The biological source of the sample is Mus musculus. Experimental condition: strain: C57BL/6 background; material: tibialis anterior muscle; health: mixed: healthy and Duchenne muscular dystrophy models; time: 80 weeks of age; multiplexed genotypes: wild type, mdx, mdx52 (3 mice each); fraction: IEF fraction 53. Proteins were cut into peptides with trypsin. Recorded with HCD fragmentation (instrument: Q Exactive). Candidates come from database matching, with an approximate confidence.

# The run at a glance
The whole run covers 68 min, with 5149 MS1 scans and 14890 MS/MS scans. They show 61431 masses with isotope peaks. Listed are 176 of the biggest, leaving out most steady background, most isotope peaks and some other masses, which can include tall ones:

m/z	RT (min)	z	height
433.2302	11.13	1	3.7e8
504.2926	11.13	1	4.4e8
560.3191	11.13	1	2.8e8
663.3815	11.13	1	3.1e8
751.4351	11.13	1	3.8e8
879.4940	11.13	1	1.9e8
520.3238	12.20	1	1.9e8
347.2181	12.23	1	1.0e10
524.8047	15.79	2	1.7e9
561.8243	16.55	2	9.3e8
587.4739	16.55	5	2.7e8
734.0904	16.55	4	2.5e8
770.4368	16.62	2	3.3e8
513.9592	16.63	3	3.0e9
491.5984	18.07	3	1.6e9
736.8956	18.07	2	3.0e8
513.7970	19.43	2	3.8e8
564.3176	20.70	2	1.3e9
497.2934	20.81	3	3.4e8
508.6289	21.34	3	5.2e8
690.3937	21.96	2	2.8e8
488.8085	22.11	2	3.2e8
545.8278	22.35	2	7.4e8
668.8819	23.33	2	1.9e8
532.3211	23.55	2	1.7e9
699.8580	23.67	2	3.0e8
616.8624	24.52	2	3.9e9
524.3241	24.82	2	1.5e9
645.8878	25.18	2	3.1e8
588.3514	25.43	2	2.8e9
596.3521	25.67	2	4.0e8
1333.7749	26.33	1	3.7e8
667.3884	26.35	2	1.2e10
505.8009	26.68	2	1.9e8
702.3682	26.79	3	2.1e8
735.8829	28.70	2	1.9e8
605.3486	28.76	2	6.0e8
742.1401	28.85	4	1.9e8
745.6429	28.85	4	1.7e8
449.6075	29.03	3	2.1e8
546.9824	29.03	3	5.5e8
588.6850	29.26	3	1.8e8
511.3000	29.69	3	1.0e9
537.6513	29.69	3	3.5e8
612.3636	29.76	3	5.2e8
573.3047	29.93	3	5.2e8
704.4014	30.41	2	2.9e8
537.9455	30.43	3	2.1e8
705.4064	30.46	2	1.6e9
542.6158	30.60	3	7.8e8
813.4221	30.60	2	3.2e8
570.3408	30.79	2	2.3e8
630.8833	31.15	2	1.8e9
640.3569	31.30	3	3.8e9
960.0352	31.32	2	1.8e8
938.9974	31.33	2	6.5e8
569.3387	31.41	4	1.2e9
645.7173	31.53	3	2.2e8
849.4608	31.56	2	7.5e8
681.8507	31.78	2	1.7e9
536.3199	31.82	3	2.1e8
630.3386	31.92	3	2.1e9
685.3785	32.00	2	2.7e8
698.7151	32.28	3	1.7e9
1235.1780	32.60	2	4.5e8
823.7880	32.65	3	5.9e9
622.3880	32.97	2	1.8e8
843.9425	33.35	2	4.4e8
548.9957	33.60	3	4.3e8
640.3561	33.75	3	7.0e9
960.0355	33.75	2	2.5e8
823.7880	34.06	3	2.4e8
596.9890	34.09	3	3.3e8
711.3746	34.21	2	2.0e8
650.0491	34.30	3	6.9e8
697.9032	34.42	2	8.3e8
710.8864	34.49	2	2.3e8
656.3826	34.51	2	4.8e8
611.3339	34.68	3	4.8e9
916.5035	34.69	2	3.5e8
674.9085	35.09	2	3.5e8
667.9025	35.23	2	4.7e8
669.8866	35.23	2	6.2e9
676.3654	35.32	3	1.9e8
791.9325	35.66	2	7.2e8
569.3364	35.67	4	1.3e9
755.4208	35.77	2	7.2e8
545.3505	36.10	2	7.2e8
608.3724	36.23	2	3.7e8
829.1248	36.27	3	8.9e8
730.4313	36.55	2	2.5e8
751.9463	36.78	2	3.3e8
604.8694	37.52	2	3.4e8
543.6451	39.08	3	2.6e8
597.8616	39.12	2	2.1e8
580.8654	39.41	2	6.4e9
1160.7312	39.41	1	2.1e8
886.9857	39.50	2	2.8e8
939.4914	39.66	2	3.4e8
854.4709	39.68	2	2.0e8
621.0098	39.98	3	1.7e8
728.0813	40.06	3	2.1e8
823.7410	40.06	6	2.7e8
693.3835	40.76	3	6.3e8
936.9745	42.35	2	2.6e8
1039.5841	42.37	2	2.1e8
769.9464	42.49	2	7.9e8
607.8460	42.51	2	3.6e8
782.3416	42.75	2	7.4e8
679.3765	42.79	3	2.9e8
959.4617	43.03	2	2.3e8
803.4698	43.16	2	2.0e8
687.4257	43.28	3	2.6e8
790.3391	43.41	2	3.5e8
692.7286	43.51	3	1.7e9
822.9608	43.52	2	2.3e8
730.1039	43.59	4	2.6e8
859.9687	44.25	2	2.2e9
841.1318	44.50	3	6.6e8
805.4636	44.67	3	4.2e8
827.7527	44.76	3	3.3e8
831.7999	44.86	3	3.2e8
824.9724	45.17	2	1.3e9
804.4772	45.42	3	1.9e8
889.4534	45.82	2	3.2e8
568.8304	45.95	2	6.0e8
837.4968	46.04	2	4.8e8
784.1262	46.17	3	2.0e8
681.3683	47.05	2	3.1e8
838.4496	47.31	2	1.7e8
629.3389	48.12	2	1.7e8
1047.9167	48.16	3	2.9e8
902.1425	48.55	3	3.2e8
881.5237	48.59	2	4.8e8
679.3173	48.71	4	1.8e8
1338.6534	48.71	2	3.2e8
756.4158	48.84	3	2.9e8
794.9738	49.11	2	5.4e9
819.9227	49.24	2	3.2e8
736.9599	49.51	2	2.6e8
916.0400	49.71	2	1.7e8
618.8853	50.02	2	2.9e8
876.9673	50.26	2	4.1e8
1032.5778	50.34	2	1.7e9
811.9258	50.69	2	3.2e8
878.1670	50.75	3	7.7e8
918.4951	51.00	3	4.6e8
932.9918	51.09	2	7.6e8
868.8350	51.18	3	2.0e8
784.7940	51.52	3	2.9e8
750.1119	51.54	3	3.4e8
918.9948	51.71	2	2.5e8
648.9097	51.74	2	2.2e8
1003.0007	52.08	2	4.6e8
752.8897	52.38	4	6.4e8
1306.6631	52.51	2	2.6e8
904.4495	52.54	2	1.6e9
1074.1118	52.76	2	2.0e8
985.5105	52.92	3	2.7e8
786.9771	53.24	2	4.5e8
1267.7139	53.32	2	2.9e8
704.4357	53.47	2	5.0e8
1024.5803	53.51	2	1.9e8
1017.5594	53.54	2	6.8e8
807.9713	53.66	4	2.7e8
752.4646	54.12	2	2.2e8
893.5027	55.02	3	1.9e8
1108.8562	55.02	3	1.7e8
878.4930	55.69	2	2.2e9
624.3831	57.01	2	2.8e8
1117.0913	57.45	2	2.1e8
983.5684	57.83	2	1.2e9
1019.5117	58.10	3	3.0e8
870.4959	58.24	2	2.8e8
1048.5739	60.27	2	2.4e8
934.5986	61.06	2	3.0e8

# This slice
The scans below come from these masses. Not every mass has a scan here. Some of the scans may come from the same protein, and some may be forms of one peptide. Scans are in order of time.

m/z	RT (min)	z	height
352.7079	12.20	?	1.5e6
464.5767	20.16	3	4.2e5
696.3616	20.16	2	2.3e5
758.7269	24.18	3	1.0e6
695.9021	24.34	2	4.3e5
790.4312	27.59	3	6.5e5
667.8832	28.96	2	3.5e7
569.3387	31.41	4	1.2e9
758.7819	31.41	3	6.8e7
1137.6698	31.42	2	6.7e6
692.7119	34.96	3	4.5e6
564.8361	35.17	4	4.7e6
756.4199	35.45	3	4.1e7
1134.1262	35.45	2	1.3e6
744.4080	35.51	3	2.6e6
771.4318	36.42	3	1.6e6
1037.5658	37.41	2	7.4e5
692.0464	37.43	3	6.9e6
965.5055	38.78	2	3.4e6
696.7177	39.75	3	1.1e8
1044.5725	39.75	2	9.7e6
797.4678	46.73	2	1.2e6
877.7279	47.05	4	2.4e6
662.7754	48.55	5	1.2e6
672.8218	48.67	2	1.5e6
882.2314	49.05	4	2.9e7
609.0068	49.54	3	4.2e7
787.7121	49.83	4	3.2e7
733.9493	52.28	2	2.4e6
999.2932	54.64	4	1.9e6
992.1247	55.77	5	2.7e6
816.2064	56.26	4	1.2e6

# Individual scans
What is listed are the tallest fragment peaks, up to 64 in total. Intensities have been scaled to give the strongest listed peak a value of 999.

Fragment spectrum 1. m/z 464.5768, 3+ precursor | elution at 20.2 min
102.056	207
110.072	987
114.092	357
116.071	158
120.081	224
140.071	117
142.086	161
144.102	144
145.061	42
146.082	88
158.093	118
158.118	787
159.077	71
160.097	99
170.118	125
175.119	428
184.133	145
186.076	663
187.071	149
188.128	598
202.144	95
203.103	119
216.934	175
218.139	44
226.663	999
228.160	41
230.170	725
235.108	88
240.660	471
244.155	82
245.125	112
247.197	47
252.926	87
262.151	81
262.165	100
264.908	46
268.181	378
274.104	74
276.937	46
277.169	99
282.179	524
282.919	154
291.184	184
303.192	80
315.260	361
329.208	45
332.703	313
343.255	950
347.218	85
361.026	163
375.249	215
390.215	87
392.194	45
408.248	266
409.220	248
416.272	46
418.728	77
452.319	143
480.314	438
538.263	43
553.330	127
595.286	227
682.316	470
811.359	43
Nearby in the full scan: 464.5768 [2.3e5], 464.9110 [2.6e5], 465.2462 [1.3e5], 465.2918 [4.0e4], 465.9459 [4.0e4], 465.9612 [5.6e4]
Possible peptides:
1) [TMT6plex]-LHTESGEFSR (prob. 99%)
Protein: Myosin-4 (Myh4, Q5SX39)
Fragment annotation: y1 at 175.119, y2 at 262.151, y3 at 409.220, y4 at 538.263, y5 at 595.286, y6 at 682.316, y7 at 811.359, b1 at 343.255, b2 at 480.314, b2²⁺ at 240.660, b3²⁺ at 291.184, y1-NH3 at 158.093, y2-NH3 at 245.125, y3-NH3 at 392.194, b3-H2O²⁺ at 282.179, b5-H2O²⁺ at 390.215, b6-H2O²⁺ at 418.728, a1 at 315.260, a2 at 452.319, internal SG at 145.061, internal GE-CO at 159.077, internal GE at 187.071, internal FS at 235.108, internal ESG at 274.104, immonium E at 102.056, immonium H at 110.072, immonium F at 120.081, intact tag at 230.170

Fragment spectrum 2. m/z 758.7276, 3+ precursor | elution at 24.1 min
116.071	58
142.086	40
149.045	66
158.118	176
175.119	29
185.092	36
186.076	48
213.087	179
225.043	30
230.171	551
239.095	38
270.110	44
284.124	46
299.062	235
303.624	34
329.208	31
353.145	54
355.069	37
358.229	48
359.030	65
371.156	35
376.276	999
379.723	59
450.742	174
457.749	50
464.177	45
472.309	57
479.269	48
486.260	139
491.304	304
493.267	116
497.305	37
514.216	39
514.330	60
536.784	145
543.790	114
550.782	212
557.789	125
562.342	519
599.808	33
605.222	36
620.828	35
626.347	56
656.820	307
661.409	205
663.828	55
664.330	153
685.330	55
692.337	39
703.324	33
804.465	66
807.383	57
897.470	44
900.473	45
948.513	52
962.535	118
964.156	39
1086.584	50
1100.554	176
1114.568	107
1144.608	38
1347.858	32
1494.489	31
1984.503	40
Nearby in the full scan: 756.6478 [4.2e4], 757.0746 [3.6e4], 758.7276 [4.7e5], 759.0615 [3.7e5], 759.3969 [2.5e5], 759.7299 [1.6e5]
Possible peptides:
1) [TMT6plex]-QREEQAEPDGTE[Methyl]VADK[TMT6plex] (prob. 85%)
Protein: Myosin-4 (Myh4, Q5SX39) (or a close relative)
Fragment annotation: y1 at 376.276, y2 at 491.304, y3 at 562.342, y4 at 661.409, y5 at 804.465, y7 at 962.535, b1 at 358.229, b2 at 514.330, b5 at 900.473, b5²⁺ at 450.742, b6²⁺ at 486.260, b7 at 1100.554, b7²⁺ at 550.782, b9²⁺ at 656.820, b10²⁺ at 685.330, b12²⁺ at 807.383, b2-NH3 at 497.305, b3-NH3 at 626.347, internal PD-CO at 185.092, internal PD at 213.087, internal PDG at 270.110, internal PDGT at 371.156, internal PDGTE[Methyl] at 514.216, intact tag at 230.171

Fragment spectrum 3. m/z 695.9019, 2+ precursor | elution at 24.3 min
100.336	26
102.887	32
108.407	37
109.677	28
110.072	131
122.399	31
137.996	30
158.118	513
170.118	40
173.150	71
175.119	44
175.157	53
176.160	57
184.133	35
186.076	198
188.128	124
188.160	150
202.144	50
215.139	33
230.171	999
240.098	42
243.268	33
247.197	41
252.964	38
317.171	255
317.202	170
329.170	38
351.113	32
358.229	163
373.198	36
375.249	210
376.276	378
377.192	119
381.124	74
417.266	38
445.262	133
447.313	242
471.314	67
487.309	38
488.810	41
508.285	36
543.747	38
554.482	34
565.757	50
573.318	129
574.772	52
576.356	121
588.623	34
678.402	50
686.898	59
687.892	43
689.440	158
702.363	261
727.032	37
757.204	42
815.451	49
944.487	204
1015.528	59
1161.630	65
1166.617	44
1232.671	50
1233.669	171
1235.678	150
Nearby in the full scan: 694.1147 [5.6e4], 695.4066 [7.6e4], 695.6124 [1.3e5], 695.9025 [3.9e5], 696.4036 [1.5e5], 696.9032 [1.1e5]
Possible peptides:
1) [TMT6plex]-SQQELEAK[TMT6plex] (prob. 99%)
Protein: Cytoskeleton-associated protein 5 (Ckap5, A2AGT5)
Fragment annotation: y1 at 376.276, y2 at 447.313, y3 at 576.356, y4 at 689.440, b1 at 317.202, b2 at 445.262, b3 at 573.318, b4 at 702.363, b5 at 815.451, b6 at 944.487, b7 at 1015.528, a2 at 417.266, p-H2O²⁺ at 686.898, intact tag at 230.171

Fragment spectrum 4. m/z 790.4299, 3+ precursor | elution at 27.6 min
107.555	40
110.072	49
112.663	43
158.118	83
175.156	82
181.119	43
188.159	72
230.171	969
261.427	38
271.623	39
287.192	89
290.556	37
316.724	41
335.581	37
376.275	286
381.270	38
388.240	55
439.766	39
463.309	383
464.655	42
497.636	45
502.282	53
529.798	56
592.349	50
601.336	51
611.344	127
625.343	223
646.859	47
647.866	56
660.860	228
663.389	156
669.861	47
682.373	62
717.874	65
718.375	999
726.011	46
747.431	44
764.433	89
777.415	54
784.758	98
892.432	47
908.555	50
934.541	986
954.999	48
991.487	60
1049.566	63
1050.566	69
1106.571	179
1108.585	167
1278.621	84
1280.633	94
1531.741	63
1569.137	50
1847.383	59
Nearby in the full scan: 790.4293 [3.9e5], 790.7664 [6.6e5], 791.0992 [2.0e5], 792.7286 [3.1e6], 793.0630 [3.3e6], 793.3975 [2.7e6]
Possible peptides:
1) [TMT6plex]-GTGGSESSK[TMT6plex]AN[Deamidated]GLTAESK[TMT6plex] (prob. 90%)
Protein: SUN domain-containing protein 2 (Sun2, Q8BJS4)
Fragment annotation: y1 at 376.275, y2 at 463.309, y3 at 592.349, y4 at 663.389, y5 at 764.433, y7 at 934.541, y8 at 1049.566, b1 at 287.192, b2 at 388.240, b4 at 502.282, b8 at 892.432, b9²⁺ at 625.343, b10²⁺ at 660.860, b11²⁺ at 718.375, p-NH3³⁺ at 784.758, intact tag at 230.171, y8+i at 1050.566

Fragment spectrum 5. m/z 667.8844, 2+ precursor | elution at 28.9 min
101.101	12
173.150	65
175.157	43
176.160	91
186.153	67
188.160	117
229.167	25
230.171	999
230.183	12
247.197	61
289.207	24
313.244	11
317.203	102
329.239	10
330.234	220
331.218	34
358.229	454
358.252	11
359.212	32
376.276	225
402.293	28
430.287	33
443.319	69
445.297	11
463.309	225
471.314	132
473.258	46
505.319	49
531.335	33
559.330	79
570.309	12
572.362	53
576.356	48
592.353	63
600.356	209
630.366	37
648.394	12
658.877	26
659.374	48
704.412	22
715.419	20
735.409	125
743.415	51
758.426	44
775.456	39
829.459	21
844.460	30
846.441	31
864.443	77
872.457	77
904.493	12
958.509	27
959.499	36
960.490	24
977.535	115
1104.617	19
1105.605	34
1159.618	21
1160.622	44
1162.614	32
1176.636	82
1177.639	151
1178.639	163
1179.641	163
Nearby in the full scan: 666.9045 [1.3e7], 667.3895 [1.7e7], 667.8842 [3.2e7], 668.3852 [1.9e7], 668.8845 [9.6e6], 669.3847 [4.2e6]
Possible peptides:
1) [TMT6plex]-QLEE[Methyl]ESK[TMT6plex] (prob. 90%)
Protein: Myosin-4 (Myh4, Q5SX39) (or a close relative)
Fragment annotation: y1 at 376.276, y2 at 463.309, y3 at 592.353, y4 at 735.409, y6 at 977.535, b1 at 358.229, b2 at 471.314, b3 at 600.356, b4 at 743.415, b5 at 872.457, y2-H2O at 445.297, y5-H2O at 846.441, a1 at 330.234, a2 at 443.319, a3 at 572.362, a4 at 715.419, a5 at 844.460, p-H2O²⁺ at 658.877, p-NH3²⁺ at 659.374, intact tag at 230.171

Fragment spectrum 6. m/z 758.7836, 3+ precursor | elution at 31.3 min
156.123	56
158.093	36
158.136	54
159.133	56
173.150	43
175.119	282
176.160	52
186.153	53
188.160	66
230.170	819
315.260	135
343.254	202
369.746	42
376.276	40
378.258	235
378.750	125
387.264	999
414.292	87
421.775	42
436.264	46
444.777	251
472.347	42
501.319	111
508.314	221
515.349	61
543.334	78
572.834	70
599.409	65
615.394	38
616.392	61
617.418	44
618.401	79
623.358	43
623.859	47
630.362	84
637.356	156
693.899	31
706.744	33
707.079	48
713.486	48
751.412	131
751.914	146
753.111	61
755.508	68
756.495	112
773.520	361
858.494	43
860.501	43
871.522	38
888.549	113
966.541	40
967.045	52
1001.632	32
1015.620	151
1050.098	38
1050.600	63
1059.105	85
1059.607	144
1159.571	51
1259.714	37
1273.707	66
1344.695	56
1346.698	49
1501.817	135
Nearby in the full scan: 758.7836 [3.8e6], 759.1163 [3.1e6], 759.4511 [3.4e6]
Possible peptides:
1) [TMT6plex]-IAEK[TMT6plex]DEEIDQLK[TMT6plex]R (prob. 99%)
Protein: Myosin-4 (Myh4, Q5SX39) (or a close relative)
Fragment annotation: y1 at 175.119, y4 at 773.520, y4²⁺ at 387.264, y5 at 888.549, y5²⁺ at 444.777, y6 at 1001.632, y6²⁺ at 501.319, y8 at 1259.714, y8²⁺ at 630.362, y12²⁺ at 966.541, b1 at 343.254, b2 at 414.292, b3 at 543.334, b5 at 1015.620, b5²⁺ at 508.314, b6²⁺ at 572.834, b7 at 1273.707, b7²⁺ at 637.356, b8²⁺ at 693.899, b9 at 1501.817, b9²⁺ at 751.412, y1-NH3 at 158.093, y4-H2O at 755.508, y4-NH3 at 756.495, y4-NH3²⁺ at 378.750, y5-NH3 at 871.522, y5-NH3²⁺ at 436.264, a1 at 315.260, p-NH3³⁺ at 753.111, internal QLK[TMT6plex] at 599.409, intact tag at 230.170, b9²⁺+i at 751.914, y12²⁺+i at 967.045

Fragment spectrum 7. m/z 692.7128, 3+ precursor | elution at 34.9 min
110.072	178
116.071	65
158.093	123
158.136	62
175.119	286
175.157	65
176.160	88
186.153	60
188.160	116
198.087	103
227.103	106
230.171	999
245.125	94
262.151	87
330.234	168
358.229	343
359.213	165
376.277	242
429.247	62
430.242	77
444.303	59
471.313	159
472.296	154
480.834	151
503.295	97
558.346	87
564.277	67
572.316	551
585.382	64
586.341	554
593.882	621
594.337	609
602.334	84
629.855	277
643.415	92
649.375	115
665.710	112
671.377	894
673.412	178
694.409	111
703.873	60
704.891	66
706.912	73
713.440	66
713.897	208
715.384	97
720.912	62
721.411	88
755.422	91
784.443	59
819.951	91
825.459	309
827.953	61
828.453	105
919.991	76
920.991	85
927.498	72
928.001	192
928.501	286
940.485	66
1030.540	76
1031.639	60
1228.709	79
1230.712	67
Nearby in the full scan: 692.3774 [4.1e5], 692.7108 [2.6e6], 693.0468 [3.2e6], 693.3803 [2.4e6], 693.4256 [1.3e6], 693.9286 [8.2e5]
Possible peptides: unassigned

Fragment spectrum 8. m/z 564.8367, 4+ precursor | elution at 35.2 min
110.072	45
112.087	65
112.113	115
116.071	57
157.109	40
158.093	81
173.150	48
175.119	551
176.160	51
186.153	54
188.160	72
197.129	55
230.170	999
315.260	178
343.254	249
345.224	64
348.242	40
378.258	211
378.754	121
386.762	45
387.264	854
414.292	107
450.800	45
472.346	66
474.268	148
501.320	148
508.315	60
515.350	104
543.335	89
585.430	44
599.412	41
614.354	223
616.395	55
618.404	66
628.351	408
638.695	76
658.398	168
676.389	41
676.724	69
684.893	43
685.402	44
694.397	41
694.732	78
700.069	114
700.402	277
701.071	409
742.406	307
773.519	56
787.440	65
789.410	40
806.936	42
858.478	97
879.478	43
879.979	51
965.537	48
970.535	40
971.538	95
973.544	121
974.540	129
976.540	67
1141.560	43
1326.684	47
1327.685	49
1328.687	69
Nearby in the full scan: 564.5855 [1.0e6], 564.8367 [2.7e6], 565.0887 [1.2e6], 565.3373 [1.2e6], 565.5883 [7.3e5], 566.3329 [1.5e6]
Possible peptides:
1) [TMT6plex]-IAEK[TMT6plex]DE[Dehydrated]EIDQLK[TMT6plex]R (prob. 35%)
2) [TMT6plex]-IAEK[TMT6plex]DEE[Dehydrated]IDQLK[TMT6plex]R (prob. 35%)
3) [TMT6plex]-IAEK[TMT6plex]D[Dehydrated]EEIDQLK[TMT6plex]R (prob. 20%)
The doubt is over which residue is modified.
Protein: Myosin-4 (Myh4, Q5SX39) (or a close relative)
Fragment annotation for the leading candidate: y1 at 175.119, y4 at 773.519, y4²⁺ at 387.264, y6²⁺ at 501.320, y12³⁺ at 638.695, b1 at 343.254, b2 at 414.292, b3 at 543.335, b4²⁺ at 450.800, b5²⁺ at 508.315, b7²⁺ at 628.351, b8²⁺ at 684.893, b9²⁺ at 742.406, y1-H2O at 157.109, y1-NH3 at 158.093, y2-NH3 at 515.350, y4-NH3²⁺ at 378.754, a1 at 315.260, internal QLK[TMT6plex] at 599.412, immonium R-NH3 at 112.087, intact tag at 230.170

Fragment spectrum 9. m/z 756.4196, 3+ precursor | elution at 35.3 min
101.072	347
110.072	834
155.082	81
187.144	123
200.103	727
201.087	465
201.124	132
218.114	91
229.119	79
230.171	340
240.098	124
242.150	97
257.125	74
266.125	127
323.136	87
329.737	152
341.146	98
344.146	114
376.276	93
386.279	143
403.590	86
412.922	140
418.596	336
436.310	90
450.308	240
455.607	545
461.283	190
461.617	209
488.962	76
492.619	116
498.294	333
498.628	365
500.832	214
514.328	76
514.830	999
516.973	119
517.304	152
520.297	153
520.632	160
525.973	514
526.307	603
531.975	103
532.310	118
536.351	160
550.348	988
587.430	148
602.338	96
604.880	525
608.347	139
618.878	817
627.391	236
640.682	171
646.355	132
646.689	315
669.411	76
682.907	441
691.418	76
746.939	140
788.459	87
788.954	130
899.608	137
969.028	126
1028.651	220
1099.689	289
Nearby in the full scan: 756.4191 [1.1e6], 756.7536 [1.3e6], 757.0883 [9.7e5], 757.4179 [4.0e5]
Possible peptides:
1) [TMT6plex]-K[TMT6plex]ALQEAHQQTLDDLQA (prob. 99%)
Protein: Myosin-4 (Myh4, Q5SX39) (or a close relative)
Fragment annotation: y2 at 218.114, b1 at 587.430, b2²⁺ at 329.737, b3²⁺ at 386.279, b4 at 899.608, b4²⁺ at 450.308, b5 at 1028.651, b5²⁺ at 514.830, b6 at 1099.689, b6²⁺ at 550.348, b7²⁺ at 618.878, b8²⁺ at 682.907, b9²⁺ at 746.939, b13²⁺ at 969.028, y2-H2O at 200.103, y2-NH3 at 201.087, b10-H2O²⁺ at 788.459, b10-NH3²⁺ at 788.954, internal LD-CO at 201.124, internal LD at 229.119, internal LQ at 242.150, internal QQ at 257.125, internal HQ at 266.125, internal LDD at 344.146, immonium Q at 101.072, immonium H at 110.072, intact tag at 230.171

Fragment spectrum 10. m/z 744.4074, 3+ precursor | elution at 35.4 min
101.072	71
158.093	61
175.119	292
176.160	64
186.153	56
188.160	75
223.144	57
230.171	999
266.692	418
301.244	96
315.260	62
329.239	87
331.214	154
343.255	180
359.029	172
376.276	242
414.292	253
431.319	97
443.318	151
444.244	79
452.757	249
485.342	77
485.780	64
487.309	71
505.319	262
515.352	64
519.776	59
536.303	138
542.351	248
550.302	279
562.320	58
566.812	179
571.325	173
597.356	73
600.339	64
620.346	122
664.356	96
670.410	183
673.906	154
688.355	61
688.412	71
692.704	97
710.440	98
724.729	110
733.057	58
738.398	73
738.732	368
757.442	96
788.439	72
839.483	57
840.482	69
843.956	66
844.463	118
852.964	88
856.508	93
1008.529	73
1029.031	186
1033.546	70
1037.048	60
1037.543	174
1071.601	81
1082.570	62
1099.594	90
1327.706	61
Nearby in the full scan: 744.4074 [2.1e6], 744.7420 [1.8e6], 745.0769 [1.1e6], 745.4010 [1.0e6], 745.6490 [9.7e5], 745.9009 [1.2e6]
Possible peptides:
1) [TMT6plex]-VRELENEVENEQ[Deamidated]K[TMT6plex]R (prob. 80%)
2) [TMT6plex]-VRELENEVEN[Deamidated]EQK[TMT6plex]R (prob. 20%)
The doubt is over which residue is modified.
Protein: Myosin-4 (Myh4, Q5SX39)
Fragment annotation for the leading candidate: y1 at 175.119, y2²⁺ at 266.692, y3²⁺ at 331.214, y5²⁺ at 452.757, y6 at 1033.546, y7²⁺ at 566.812, y9²⁺ at 688.355, b1 at 329.239, b2 at 485.342, b5 at 856.508, b6²⁺ at 485.780, b7 at 1099.594, b7²⁺ at 550.302, b9 at 1327.706, b9²⁺ at 664.356, y1-NH3 at 158.093, y2-NH3 at 515.352, y5-NH3²⁺ at 444.244, b3-NH3 at 597.356, b4-NH3 at 710.440, b5-NH3 at 839.483, b7-NH3 at 1082.570, a1 at 301.244, a7 at 1071.601, p-H2O³⁺ at 738.398, p-NH3³⁺ at 738.732, intact tag at 230.171

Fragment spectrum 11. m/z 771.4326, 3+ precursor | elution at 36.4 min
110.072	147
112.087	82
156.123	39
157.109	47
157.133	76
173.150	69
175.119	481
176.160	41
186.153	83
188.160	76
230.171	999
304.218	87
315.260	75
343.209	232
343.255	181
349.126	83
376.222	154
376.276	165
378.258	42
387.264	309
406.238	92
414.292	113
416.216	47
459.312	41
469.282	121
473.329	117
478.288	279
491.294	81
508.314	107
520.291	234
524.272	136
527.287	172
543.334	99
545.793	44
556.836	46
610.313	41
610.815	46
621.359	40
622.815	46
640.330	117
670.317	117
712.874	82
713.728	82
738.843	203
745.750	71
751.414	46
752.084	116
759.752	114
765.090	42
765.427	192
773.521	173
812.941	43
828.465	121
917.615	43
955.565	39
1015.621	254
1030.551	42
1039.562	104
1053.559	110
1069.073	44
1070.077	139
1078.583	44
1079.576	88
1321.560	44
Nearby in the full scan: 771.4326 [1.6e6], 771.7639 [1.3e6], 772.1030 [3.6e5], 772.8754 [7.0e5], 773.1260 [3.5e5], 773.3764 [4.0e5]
Possible peptides: none found

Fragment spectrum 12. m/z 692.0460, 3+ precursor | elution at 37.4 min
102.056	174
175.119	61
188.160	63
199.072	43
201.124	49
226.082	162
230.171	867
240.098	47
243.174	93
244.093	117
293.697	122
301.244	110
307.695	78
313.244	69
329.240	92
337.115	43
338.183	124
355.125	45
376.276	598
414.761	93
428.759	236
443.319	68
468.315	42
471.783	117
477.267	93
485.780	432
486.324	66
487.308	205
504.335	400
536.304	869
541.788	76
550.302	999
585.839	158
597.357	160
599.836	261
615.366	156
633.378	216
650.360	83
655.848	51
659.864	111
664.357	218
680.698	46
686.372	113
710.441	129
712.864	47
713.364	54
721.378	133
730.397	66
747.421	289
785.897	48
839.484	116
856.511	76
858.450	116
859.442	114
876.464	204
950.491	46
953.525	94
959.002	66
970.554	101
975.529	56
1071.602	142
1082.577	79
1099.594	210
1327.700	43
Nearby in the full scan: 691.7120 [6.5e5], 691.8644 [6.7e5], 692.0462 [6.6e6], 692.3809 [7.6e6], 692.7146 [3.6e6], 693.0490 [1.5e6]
Possible peptides:
1) [TMT6plex]-VRELENEVENEQK[TMT6plex] (prob. 99%)
Protein: Myosin-4 (Myh4, Q5SX39)
Fragment annotation: y1 at 376.276, y2 at 504.335, y3 at 633.378, y4 at 747.421, y5 at 876.464, y6 at 975.529, b1 at 329.240, b2²⁺ at 243.174, b3²⁺ at 307.695, b5 at 856.511, b5²⁺ at 428.759, b6 at 970.554, b6²⁺ at 485.780, b7 at 1099.594, b7²⁺ at 550.302, b8²⁺ at 599.836, b9 at 1327.700, b9²⁺ at 664.357, b10²⁺ at 721.378, b11²⁺ at 785.897, y2-H2O at 486.324, y2-NH3 at 487.308, y3-H2O at 615.366, y4-NH3 at 730.397, y5-H2O at 858.450, y5-NH3 at 859.442, b2-NH3 at 468.315, b3-NH3 at 597.357, b4-NH3 at 710.441, b5-NH3 at 839.484, b6-NH3 at 953.525, b6-NH3²⁺ at 477.267, b7-NH3 at 1082.577, b7-NH3²⁺ at 541.788, b9-NH3²⁺ at 655.848, b10-NH3²⁺ at 712.864, a1 at 301.244, a7 at 1071.602, p-NH3³⁺ at 686.372, internal EN-H2O at 226.082, internal EN at 244.093, immonium E at 102.056, intact tag at 230.171, b10-NH3²⁺+i at 713.364

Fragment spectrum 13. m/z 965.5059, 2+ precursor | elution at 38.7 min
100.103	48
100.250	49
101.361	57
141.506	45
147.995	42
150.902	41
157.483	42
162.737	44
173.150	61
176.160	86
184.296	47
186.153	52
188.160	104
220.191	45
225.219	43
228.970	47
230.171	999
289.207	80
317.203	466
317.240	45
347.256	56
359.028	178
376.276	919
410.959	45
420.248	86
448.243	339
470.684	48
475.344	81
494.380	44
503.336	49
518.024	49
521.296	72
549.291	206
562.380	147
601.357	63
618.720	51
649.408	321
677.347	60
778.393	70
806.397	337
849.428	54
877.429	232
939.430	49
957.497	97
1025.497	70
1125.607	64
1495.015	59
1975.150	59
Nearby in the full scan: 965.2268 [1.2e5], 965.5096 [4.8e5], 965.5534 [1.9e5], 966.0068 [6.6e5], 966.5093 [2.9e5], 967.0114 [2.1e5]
Possible peptides:
1) [TMT6plex]-SMTQEAFQESSVK[TMT6plex] (prob. 99%)
Protein: SUN domain-containing protein 2 (Sun2, Q8BJS4)
Fragment annotation: y1 at 376.276, y2 at 475.344, y3 at 562.380, y4 at 649.408, b1 at 317.203, b2 at 448.243, b3 at 549.291, b4 at 677.347, b5 at 806.397, b6 at 877.429, a1 at 289.207, a2 at 420.248, a3 at 521.296, a5 at 778.393, intact tag at 230.171

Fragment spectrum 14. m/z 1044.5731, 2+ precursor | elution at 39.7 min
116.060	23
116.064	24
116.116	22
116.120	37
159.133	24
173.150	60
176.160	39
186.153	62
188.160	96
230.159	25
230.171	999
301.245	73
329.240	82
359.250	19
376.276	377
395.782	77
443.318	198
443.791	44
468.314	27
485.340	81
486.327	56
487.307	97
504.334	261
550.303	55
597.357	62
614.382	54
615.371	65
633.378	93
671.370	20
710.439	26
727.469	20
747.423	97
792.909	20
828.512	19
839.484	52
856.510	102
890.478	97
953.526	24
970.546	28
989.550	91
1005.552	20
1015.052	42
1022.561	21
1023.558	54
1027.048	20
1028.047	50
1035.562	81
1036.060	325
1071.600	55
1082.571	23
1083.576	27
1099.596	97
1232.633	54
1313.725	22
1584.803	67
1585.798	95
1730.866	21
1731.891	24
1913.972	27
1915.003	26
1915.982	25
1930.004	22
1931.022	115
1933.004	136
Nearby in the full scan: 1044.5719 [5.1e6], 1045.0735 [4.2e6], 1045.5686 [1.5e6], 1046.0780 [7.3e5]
Against scan 12, the neutral mass is about 14.02 Da heavier. The peaks in common include that scan's b5, b6, b7, b7²⁺, y1, y2, y3 and y4. Moved by the same mass, divided by the ion's charge: that scan's b9²⁺ to 671.370, b11²⁺ to 792.909, y5 to 890.478, y6 to 989.550.
Possible peptides:
1) [TMT6plex]-VRELENEVE[Methyl]NEQK[TMT6plex] (prob. 90%)
Protein: Myosin-4 (Myh4, Q5SX39)
Fragment annotation: y1 at 376.276, y2 at 504.334, y3 at 633.378, y4 at 747.423, y5 at 890.478, y6 at 989.550, y8 at 1232.633, b1 at 329.240, b2 at 485.340, b3 at 614.382, b4 at 727.469, b5 at 856.510, b6 at 970.546, b7 at 1099.596, b7²⁺ at 550.303, b9²⁺ at 671.370, b11 at 1584.803, b11²⁺ at 792.909, y1-NH3 at 359.250, y2-H2O at 486.327, y2-NH3 at 487.307, y3-H2O at 615.371, y11-H2O at 1585.798, b2-NH3 at 468.314, b3-NH3 at 597.357, b4-NH3 at 710.439, b5-NH3 at 839.484, b6-NH3 at 953.526, b7-NH3 at 1082.571, a1 at 301.245, a5 at 828.512, a7 at 1071.600, p-H2O²⁺ at 1035.562, p-NH3²⁺ at 1036.060, intact tag at 230.171, b7-NH3+i at 1083.576

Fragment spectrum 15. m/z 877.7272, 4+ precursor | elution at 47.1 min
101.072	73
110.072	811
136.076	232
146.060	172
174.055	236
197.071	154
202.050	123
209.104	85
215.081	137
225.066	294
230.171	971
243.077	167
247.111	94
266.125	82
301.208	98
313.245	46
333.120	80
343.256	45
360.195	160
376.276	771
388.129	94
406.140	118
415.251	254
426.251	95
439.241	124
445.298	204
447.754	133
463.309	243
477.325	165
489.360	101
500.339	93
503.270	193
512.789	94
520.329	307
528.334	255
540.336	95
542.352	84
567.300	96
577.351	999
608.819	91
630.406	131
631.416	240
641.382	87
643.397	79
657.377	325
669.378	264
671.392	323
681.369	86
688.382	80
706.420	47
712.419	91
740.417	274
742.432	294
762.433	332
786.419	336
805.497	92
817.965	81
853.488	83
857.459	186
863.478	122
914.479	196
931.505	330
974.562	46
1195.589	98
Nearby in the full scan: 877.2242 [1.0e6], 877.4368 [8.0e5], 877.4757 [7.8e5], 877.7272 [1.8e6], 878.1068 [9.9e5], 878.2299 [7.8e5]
Possible peptides:
1) [TMT6plex]-ALQEAHQQTLD[Dehydrated]DLQAEEDK[TMT6plex]VNTLTK[TMT6plex] (prob. 15%)
2) [TMT6plex]-ALQEAHQQTLDD[Dehydrated]LQAEEDK[TMT6plex]VNTLTK[TMT6plex] (prob. 15%)
The doubt is over which residue is modified.
Protein: Myosin-4 (Myh4, Q5SX39) (or a close relative), if the peptide is right
Fragment annotation for the leading candidate: y1 at 376.276, y2 at 477.325, y5 at 805.497, y7²⁺ at 631.416, y10²⁺ at 817.965, y11²⁺ at 853.488, b1 at 301.208, b3 at 542.352, b4 at 671.392, b5 at 742.432, a4 at 643.397, immonium Q at 101.072, immonium H at 110.072, intact tag at 230.171

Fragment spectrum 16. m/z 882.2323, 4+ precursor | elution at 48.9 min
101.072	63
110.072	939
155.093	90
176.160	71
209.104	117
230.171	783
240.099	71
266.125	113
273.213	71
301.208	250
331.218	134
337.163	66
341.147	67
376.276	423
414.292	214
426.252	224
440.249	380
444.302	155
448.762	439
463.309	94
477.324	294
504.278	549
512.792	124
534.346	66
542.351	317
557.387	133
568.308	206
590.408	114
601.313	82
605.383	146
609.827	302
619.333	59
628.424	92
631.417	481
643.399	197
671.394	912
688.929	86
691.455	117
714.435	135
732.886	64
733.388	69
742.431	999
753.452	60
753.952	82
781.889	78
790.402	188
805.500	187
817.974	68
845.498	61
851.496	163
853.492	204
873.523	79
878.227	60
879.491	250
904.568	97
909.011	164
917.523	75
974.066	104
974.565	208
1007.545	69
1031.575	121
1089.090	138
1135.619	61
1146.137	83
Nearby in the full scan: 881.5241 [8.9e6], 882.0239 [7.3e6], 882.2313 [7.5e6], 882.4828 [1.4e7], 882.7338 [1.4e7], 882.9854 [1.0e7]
Possible peptides:
1) [TMT6plex]-ALQEAHQQTLDDLQAEEDK[TMT6plex]VNTLTK[TMT6plex] (prob. 99%)
Protein: Myosin-4 (Myh4, Q5SX39) (or a close relative)
Fragment annotation: y1 at 376.276, y2 at 477.324, y3 at 590.408, y4 at 691.455, y5 at 805.500, y6 at 904.568, y7²⁺ at 631.417, y8²⁺ at 688.929, y9²⁺ at 753.452, y10²⁺ at 817.974, y11²⁺ at 853.492, y12²⁺ at 917.523, y13²⁺ at 974.066, y14²⁺ at 1031.575, y15²⁺ at 1089.090, b1 at 301.208, b2 at 414.292, b3 at 542.351, b4 at 671.394, b5 at 742.431, b6 at 879.491, b6²⁺ at 440.249, b7 at 1007.545, b7²⁺ at 504.278, b8²⁺ at 568.308, b11²⁺ at 732.886, b12²⁺ at 790.402, y12-NH3²⁺ at 909.011, b9-H2O²⁺ at 609.827, b12-NH3²⁺ at 781.889, a1 at 273.213, a4 at 643.399, a5 at 714.435, a6 at 851.496, internal AH at 209.104, internal HQ at 266.125, internal AHQ at 337.163, immonium Q at 101.072, immonium H at 110.072, intact tag at 230.171, b11²⁺+i at 733.388, y9²⁺+i at 753.952, y13²⁺+i at 974.565
Likely interfering peptide: [TMT6plex]-TLLASEEAIAASK[TMT6plex]/2 at m/z 881.52, with b2 at 444.302, y2 at 463.309, y3 at 534.346, b3 at 557.387, y4 at 605.383, b4 at 628.424

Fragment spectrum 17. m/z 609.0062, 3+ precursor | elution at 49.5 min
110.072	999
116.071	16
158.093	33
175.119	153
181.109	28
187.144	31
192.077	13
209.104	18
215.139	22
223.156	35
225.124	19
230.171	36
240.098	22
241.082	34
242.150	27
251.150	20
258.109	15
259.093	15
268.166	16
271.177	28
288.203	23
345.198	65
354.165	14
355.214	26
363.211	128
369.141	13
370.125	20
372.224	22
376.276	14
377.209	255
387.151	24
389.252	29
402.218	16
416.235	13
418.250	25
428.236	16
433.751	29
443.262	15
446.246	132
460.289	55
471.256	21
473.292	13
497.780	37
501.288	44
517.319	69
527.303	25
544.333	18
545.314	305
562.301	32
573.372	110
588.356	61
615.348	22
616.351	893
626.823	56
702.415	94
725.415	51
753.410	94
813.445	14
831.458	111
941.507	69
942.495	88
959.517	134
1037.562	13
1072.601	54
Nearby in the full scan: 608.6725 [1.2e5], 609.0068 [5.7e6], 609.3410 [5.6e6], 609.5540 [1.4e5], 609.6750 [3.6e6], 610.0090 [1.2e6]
Possible peptides:
1) [TMT6plex]-DTVAHIQEELATLR (prob. 99%)
Protein: SUN domain-containing protein 2 (Sun2, Q8BJS4)
Fragment annotation: y1 at 175.119, y2 at 288.203, y3 at 389.252, y4 at 460.289, y5 at 573.372, y6 at 702.415, y7 at 831.458, y7²⁺ at 416.235, y8 at 959.517, y9 at 1072.601, b1 at 345.198, b2 at 446.246, b3 at 545.314, b4 at 616.351, b5 at 753.410, b5²⁺ at 377.209, b6²⁺ at 433.751, b7²⁺ at 497.780, b8²⁺ at 562.301, b9²⁺ at 626.823, y1-NH3 at 158.093, y2-NH3 at 271.177, y3-NH3 at 372.224, y4-NH3 at 443.262, y7-H2O at 813.445, y8-H2O at 941.507, y8-NH3 at 942.495, y8-H2O²⁺ at 471.256, b2-H2O at 428.236, b3-H2O at 527.303, a2 at 418.250, a3 at 517.319, a4 at 588.356, a5 at 725.415, internal AH-CO at 181.109, internal TL-CO at 187.144, internal AH at 209.104, internal TL at 215.139, internal HI-CO at 223.156, internal QE-H2O at 240.098, internal EE-H2O at 241.082, internal IQ at 242.150, internal HI at 251.150, internal QE at 258.109, internal EE at 259.093, internal QEE-H2O at 369.141, internal QEE at 387.151, immonium H at 110.072, intact tag at 230.171

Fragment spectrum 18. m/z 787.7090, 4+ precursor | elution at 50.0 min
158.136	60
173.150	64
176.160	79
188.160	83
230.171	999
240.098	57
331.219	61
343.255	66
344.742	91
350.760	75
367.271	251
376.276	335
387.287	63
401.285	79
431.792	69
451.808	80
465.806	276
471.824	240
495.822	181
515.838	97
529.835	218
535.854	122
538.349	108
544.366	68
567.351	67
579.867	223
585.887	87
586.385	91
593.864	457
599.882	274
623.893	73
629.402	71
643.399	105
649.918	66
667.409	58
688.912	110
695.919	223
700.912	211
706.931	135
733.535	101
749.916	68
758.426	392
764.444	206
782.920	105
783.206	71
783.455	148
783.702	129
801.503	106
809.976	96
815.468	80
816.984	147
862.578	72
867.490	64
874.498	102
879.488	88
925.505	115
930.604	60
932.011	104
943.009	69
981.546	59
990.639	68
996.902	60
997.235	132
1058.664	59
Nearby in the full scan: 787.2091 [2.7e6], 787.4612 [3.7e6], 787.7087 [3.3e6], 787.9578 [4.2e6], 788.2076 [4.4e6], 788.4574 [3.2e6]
Possible peptides:
1) [TMT6plex]-TK[TMT6plex]LEQQVDDLEGSLE[Methyl]QEK[TMT6plex]K[TMT6plex] (prob. 90%)
Protein: Myosin-4 (Myh4, Q5SX39) (or a close relative)
Fragment annotation: y1 at 376.276, y2 at 733.535, y2²⁺ at 367.271, y3 at 862.578, y3²⁺ at 431.792, y4 at 990.639, y4²⁺ at 495.822, y5²⁺ at 567.351, y6²⁺ at 623.893, y7²⁺ at 667.409, y8²⁺ at 695.919, y10²⁺ at 816.984, y11²⁺ at 874.498, y12²⁺ at 932.011, y13²⁺ at 981.546, b1 at 331.219, b2²⁺ at 344.742, b3²⁺ at 401.285, b4 at 930.604, b4²⁺ at 465.806, b5 at 1058.664, b5²⁺ at 529.835, b6²⁺ at 593.864, b7²⁺ at 643.399, b8²⁺ at 700.912, b9²⁺ at 758.426, b11²⁺ at 879.488, b9-NH3²⁺ at 749.916, b13-NH3²⁺ at 943.009, p-H2O⁴⁺ at 783.206, p-NH3⁴⁺ at 783.455, intact tag at 230.171, p-NH3⁴⁺+i at 783.702

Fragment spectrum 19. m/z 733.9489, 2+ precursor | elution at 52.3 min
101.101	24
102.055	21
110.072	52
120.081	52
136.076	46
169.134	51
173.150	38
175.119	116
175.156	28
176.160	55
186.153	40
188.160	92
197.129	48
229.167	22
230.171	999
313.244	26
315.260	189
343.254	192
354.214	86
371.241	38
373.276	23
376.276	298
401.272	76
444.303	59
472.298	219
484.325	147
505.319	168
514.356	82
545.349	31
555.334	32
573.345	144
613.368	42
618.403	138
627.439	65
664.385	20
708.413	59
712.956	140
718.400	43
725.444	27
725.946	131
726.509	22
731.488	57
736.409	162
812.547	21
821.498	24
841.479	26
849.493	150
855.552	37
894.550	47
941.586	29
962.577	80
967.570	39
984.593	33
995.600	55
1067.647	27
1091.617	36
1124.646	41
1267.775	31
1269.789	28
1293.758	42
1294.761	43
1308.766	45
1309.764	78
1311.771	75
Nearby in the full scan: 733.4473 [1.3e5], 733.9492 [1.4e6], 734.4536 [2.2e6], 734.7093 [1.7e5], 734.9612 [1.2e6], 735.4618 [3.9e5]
Possible peptides:
1) [TMT6plex]-IETYLLEK[TMT6plex] (prob. 99%)
Protein: Myosin-4 (Myh4, Q5SX39) (or a close relative)
Fragment annotation: y1 at 376.276, y2 at 505.319, y3 at 618.403, y4 at 731.488, y5 at 894.550, y6 at 995.600, y7 at 1124.646, b1 at 343.254, b2 at 472.298, b3 at 573.345, b4 at 736.409, b5 at 849.493, b6 at 962.577, b7 at 1091.617, b3-H2O at 555.334, b4-H2O at 718.400, a1 at 315.260, a2 at 444.303, a3 at 545.349, a4 at 708.413, a5 at 821.498, immonium E at 102.055, immonium Y at 136.076, intact tag at 230.171

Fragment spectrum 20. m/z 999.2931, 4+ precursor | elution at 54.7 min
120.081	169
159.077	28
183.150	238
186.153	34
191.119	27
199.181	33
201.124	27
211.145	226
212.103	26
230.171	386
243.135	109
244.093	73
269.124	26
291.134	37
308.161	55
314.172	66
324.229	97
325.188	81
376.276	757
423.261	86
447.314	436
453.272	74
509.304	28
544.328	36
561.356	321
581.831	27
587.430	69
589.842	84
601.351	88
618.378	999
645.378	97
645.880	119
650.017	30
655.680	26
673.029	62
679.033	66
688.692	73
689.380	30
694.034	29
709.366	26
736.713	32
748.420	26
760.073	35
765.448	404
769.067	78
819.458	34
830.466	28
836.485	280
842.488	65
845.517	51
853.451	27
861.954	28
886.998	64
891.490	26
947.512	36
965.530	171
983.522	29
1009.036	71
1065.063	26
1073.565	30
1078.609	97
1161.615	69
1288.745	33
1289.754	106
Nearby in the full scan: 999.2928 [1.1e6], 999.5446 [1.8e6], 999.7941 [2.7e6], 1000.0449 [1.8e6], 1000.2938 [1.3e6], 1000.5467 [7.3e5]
Possible peptides:
1) [TMT6plex]-KEEATSGK[TMT6plex]M[Oxidation]QGTLEDQIISANPLLEAFGNAK[TMT6plex] (prob. 90%)
Protein: Myosin-4 (Myh4, Q5SX39) (or a close relative)
Fragment annotation: y1 at 376.276, y2 at 447.314, y3 at 561.356, y4 at 618.378, y5 at 765.448, y6 at 836.485, y7 at 965.530, y8 at 1078.609, y10 at 1288.745, b8 at 1289.754, b8²⁺ at 645.378, b12²⁺ at 861.954, b14³⁺ at 655.680, b16³⁺ at 736.713, y3-NH3 at 544.328, y4-NH3 at 601.351, y5-NH3 at 748.420, y6-NH3 at 819.458, y7-H2O at 947.512, b12-NH3²⁺ at 853.451, internal GT at 159.077, internal PL-CO at 183.150, internal IS at 201.124, internal PL at 211.145, internal NP at 212.103, internal LE at 243.135, internal DQ at 244.093, internal LEA at 314.172, internal PLL at 324.229, internal NPL at 325.188, internal PLLE at 453.272, immonium F at 120.081, intact tag at 230.171, b8²⁺+i at 645.880

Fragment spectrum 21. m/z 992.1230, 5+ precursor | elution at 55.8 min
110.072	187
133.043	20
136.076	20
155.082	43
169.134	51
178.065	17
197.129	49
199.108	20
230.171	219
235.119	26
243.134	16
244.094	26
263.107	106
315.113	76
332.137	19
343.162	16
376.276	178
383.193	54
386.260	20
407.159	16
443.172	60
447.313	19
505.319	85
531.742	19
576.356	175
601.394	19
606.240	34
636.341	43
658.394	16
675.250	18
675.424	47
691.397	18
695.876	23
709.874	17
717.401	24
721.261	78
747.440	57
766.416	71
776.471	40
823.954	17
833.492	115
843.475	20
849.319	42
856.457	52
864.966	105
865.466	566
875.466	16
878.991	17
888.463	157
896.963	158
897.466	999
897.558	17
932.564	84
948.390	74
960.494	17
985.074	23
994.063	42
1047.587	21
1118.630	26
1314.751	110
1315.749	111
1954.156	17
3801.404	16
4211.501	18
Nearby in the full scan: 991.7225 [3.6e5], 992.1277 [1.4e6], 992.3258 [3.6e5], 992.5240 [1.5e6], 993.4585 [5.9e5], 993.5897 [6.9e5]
Possible peptides: no peptide assigned

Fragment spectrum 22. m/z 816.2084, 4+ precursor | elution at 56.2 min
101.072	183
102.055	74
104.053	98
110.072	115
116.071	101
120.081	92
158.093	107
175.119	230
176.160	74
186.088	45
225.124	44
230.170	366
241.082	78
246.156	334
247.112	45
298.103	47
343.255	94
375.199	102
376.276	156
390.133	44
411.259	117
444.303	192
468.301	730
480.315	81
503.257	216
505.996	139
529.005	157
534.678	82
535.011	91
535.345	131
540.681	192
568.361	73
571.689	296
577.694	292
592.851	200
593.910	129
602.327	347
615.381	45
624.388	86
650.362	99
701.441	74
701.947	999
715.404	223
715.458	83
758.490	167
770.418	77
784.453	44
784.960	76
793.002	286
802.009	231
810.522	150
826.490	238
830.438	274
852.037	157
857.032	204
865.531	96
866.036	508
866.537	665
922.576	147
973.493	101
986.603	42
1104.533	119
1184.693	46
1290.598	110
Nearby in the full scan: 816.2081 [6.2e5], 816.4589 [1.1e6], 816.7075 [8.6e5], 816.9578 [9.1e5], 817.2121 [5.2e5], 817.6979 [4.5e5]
Possible peptides:
1) [TMT6plex]-K[TMT6plex]K[TMT6plex]LETDISQIQGEME[Methyl]DIVQEAR (prob. 90%)
Protein: Myosin-4 (Myh4, Q5SX39) (or a close relative)
Fragment annotation: y1 at 175.119, y2 at 246.156, y3 at 375.199, y4 at 503.257, y5 at 602.327, y6 at 715.404, y7 at 830.438, y8 at 973.493, y9 at 1104.533, y11 at 1290.598, b4²⁺ at 593.910, b6²⁺ at 701.947, b6³⁺ at 468.301, b7²⁺ at 758.490, b7³⁺ at 505.996, b8²⁺ at 802.009, b8³⁺ at 535.011, b9²⁺ at 866.036, b9³⁺ at 577.694, b10²⁺ at 922.576, b10³⁺ at 615.381, b11²⁺ at 986.603, y1-NH3 at 158.093, b8-H2O²⁺ at 793.002, b9-H2O²⁺ at 857.032, internal QG at 186.088, internal ME[Methyl]D at 390.133, internal K[TMT6plex]LET at 701.441, immonium Q at 101.072, immonium E at 102.055, immonium M at 104.053, intact tag at 230.170, b8³⁺+i at 535.345, b9²⁺+i at 866.537

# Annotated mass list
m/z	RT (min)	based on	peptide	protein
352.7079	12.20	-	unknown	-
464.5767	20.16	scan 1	[TMT6plex]-LHTESGEFSR	Myh4
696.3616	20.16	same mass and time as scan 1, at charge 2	[TMT6plex]-LHTESGEFSR	Myh4
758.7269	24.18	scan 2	[TMT6plex]-QREEQAEPDGTE[Methyl]VADK[TMT6plex]	Myh4 (or a close relative)
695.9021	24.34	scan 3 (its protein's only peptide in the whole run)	[TMT6plex]-SQQELEAK[TMT6plex]	Ckap5 (rests on one peptide)
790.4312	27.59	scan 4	[TMT6plex]-GTGGSESSK[TMT6plex]AN[Deamidated]GLTAESK[TMT6plex]	Sun2
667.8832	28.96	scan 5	[TMT6plex]-QLEE[Methyl]ESK[TMT6plex]	Myh4 (or a close relative)
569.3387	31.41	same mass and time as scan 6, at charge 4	[TMT6plex]-IAEK[TMT6plex]DEEIDQLK[TMT6plex]R	Myh4 (or a close relative)
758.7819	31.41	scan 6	[TMT6plex]-IAEK[TMT6plex]DEEIDQLK[TMT6plex]R	Myh4 (or a close relative)
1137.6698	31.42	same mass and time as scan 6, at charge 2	[TMT6plex]-IAEK[TMT6plex]DEEIDQLK[TMT6plex]R	Myh4 (or a close relative)
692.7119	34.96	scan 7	unknown	-
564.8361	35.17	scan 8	[TMT6plex]-IAEK[TMT6plex]DE[Dehydrated]EIDQLK[TMT6plex]R (site uncertain)	Myh4 (or a close relative)
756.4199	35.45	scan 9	[TMT6plex]-K[TMT6plex]ALQEAHQQTLDDLQA	Myh4 (or a close relative)
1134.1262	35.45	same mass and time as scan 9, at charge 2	[TMT6plex]-K[TMT6plex]ALQEAHQQTLDDLQA	Myh4 (or a close relative)
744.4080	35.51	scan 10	[TMT6plex]-VRELENEVENEQ[Deamidated]K[TMT6plex]R (site uncertain)	Myh4
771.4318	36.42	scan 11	unknown	-
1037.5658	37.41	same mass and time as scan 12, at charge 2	[TMT6plex]-VRELENEVENEQK[TMT6plex]	Myh4
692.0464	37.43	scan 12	[TMT6plex]-VRELENEVENEQK[TMT6plex]	Myh4
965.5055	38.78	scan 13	[TMT6plex]-SMTQEAFQESSVK[TMT6plex]	Sun2
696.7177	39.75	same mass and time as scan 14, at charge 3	[TMT6plex]-VRELENEVE[Methyl]NEQK[TMT6plex]	Myh4
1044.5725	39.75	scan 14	[TMT6plex]-VRELENEVE[Methyl]NEQK[TMT6plex]	Myh4
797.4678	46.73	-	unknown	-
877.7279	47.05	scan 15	[TMT6plex]-ALQEAHQQTLD[Dehydrated]DLQAEEDK[TMT6plex]VNTLTK[TMT6plex] (only a guess)	Myh4 (or a close relative), if the peptide is right
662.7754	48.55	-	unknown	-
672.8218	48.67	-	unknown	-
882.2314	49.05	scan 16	[TMT6plex]-ALQEAHQQTLDDLQAEEDK[TMT6plex]VNTLTK[TMT6plex]	Myh4 (or a close relative)
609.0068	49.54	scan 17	[TMT6plex]-DTVAHIQEELATLR	Sun2
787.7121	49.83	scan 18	[TMT6plex]-TK[TMT6plex]LEQQVDDLEGSLE[Methyl]QEK[TMT6plex]K[TMT6plex]	Myh4 (or a close relative)
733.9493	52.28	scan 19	[TMT6plex]-IETYLLEK[TMT6plex]	Myh4 (or a close relative)
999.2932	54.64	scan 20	[TMT6plex]-KEEATSGK[TMT6plex]M[Oxidation]QGTLEDQIISANPLLEAFGNAK[TMT6plex]	Myh4 (or a close relative)
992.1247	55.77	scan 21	unknown	-
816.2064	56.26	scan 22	[TMT6plex]-K[TMT6plex]K[TMT6plex]LETDISQIQGEME[Methyl]DIVQEAR	Myh4 (or a close relative)

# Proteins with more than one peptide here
- Scans 1, 2, 5, 6, 8, 9, 10, 12, 14, 16, 18, 19, 20 and 22: 12 peptides of Myosin-4 (Myh4, Q5SX39). These scans cover residues 207-237, 266-273, 371-386, 1001-1026, 1029-1047, 1284-1293, 1322-1328, 1580-1592, 1732-1753 and 1823-1836 of its 1939 residues. 9 of the peptides could also come from a close relative. Scan 15 may belong here too.
- Scans 4, 13 and 17: 3 peptides of SUN domain-containing protein 2 (Sun2, Q8BJS4). These scans cover residues 116-133, 364-377 and 411-423 of its 731 residues.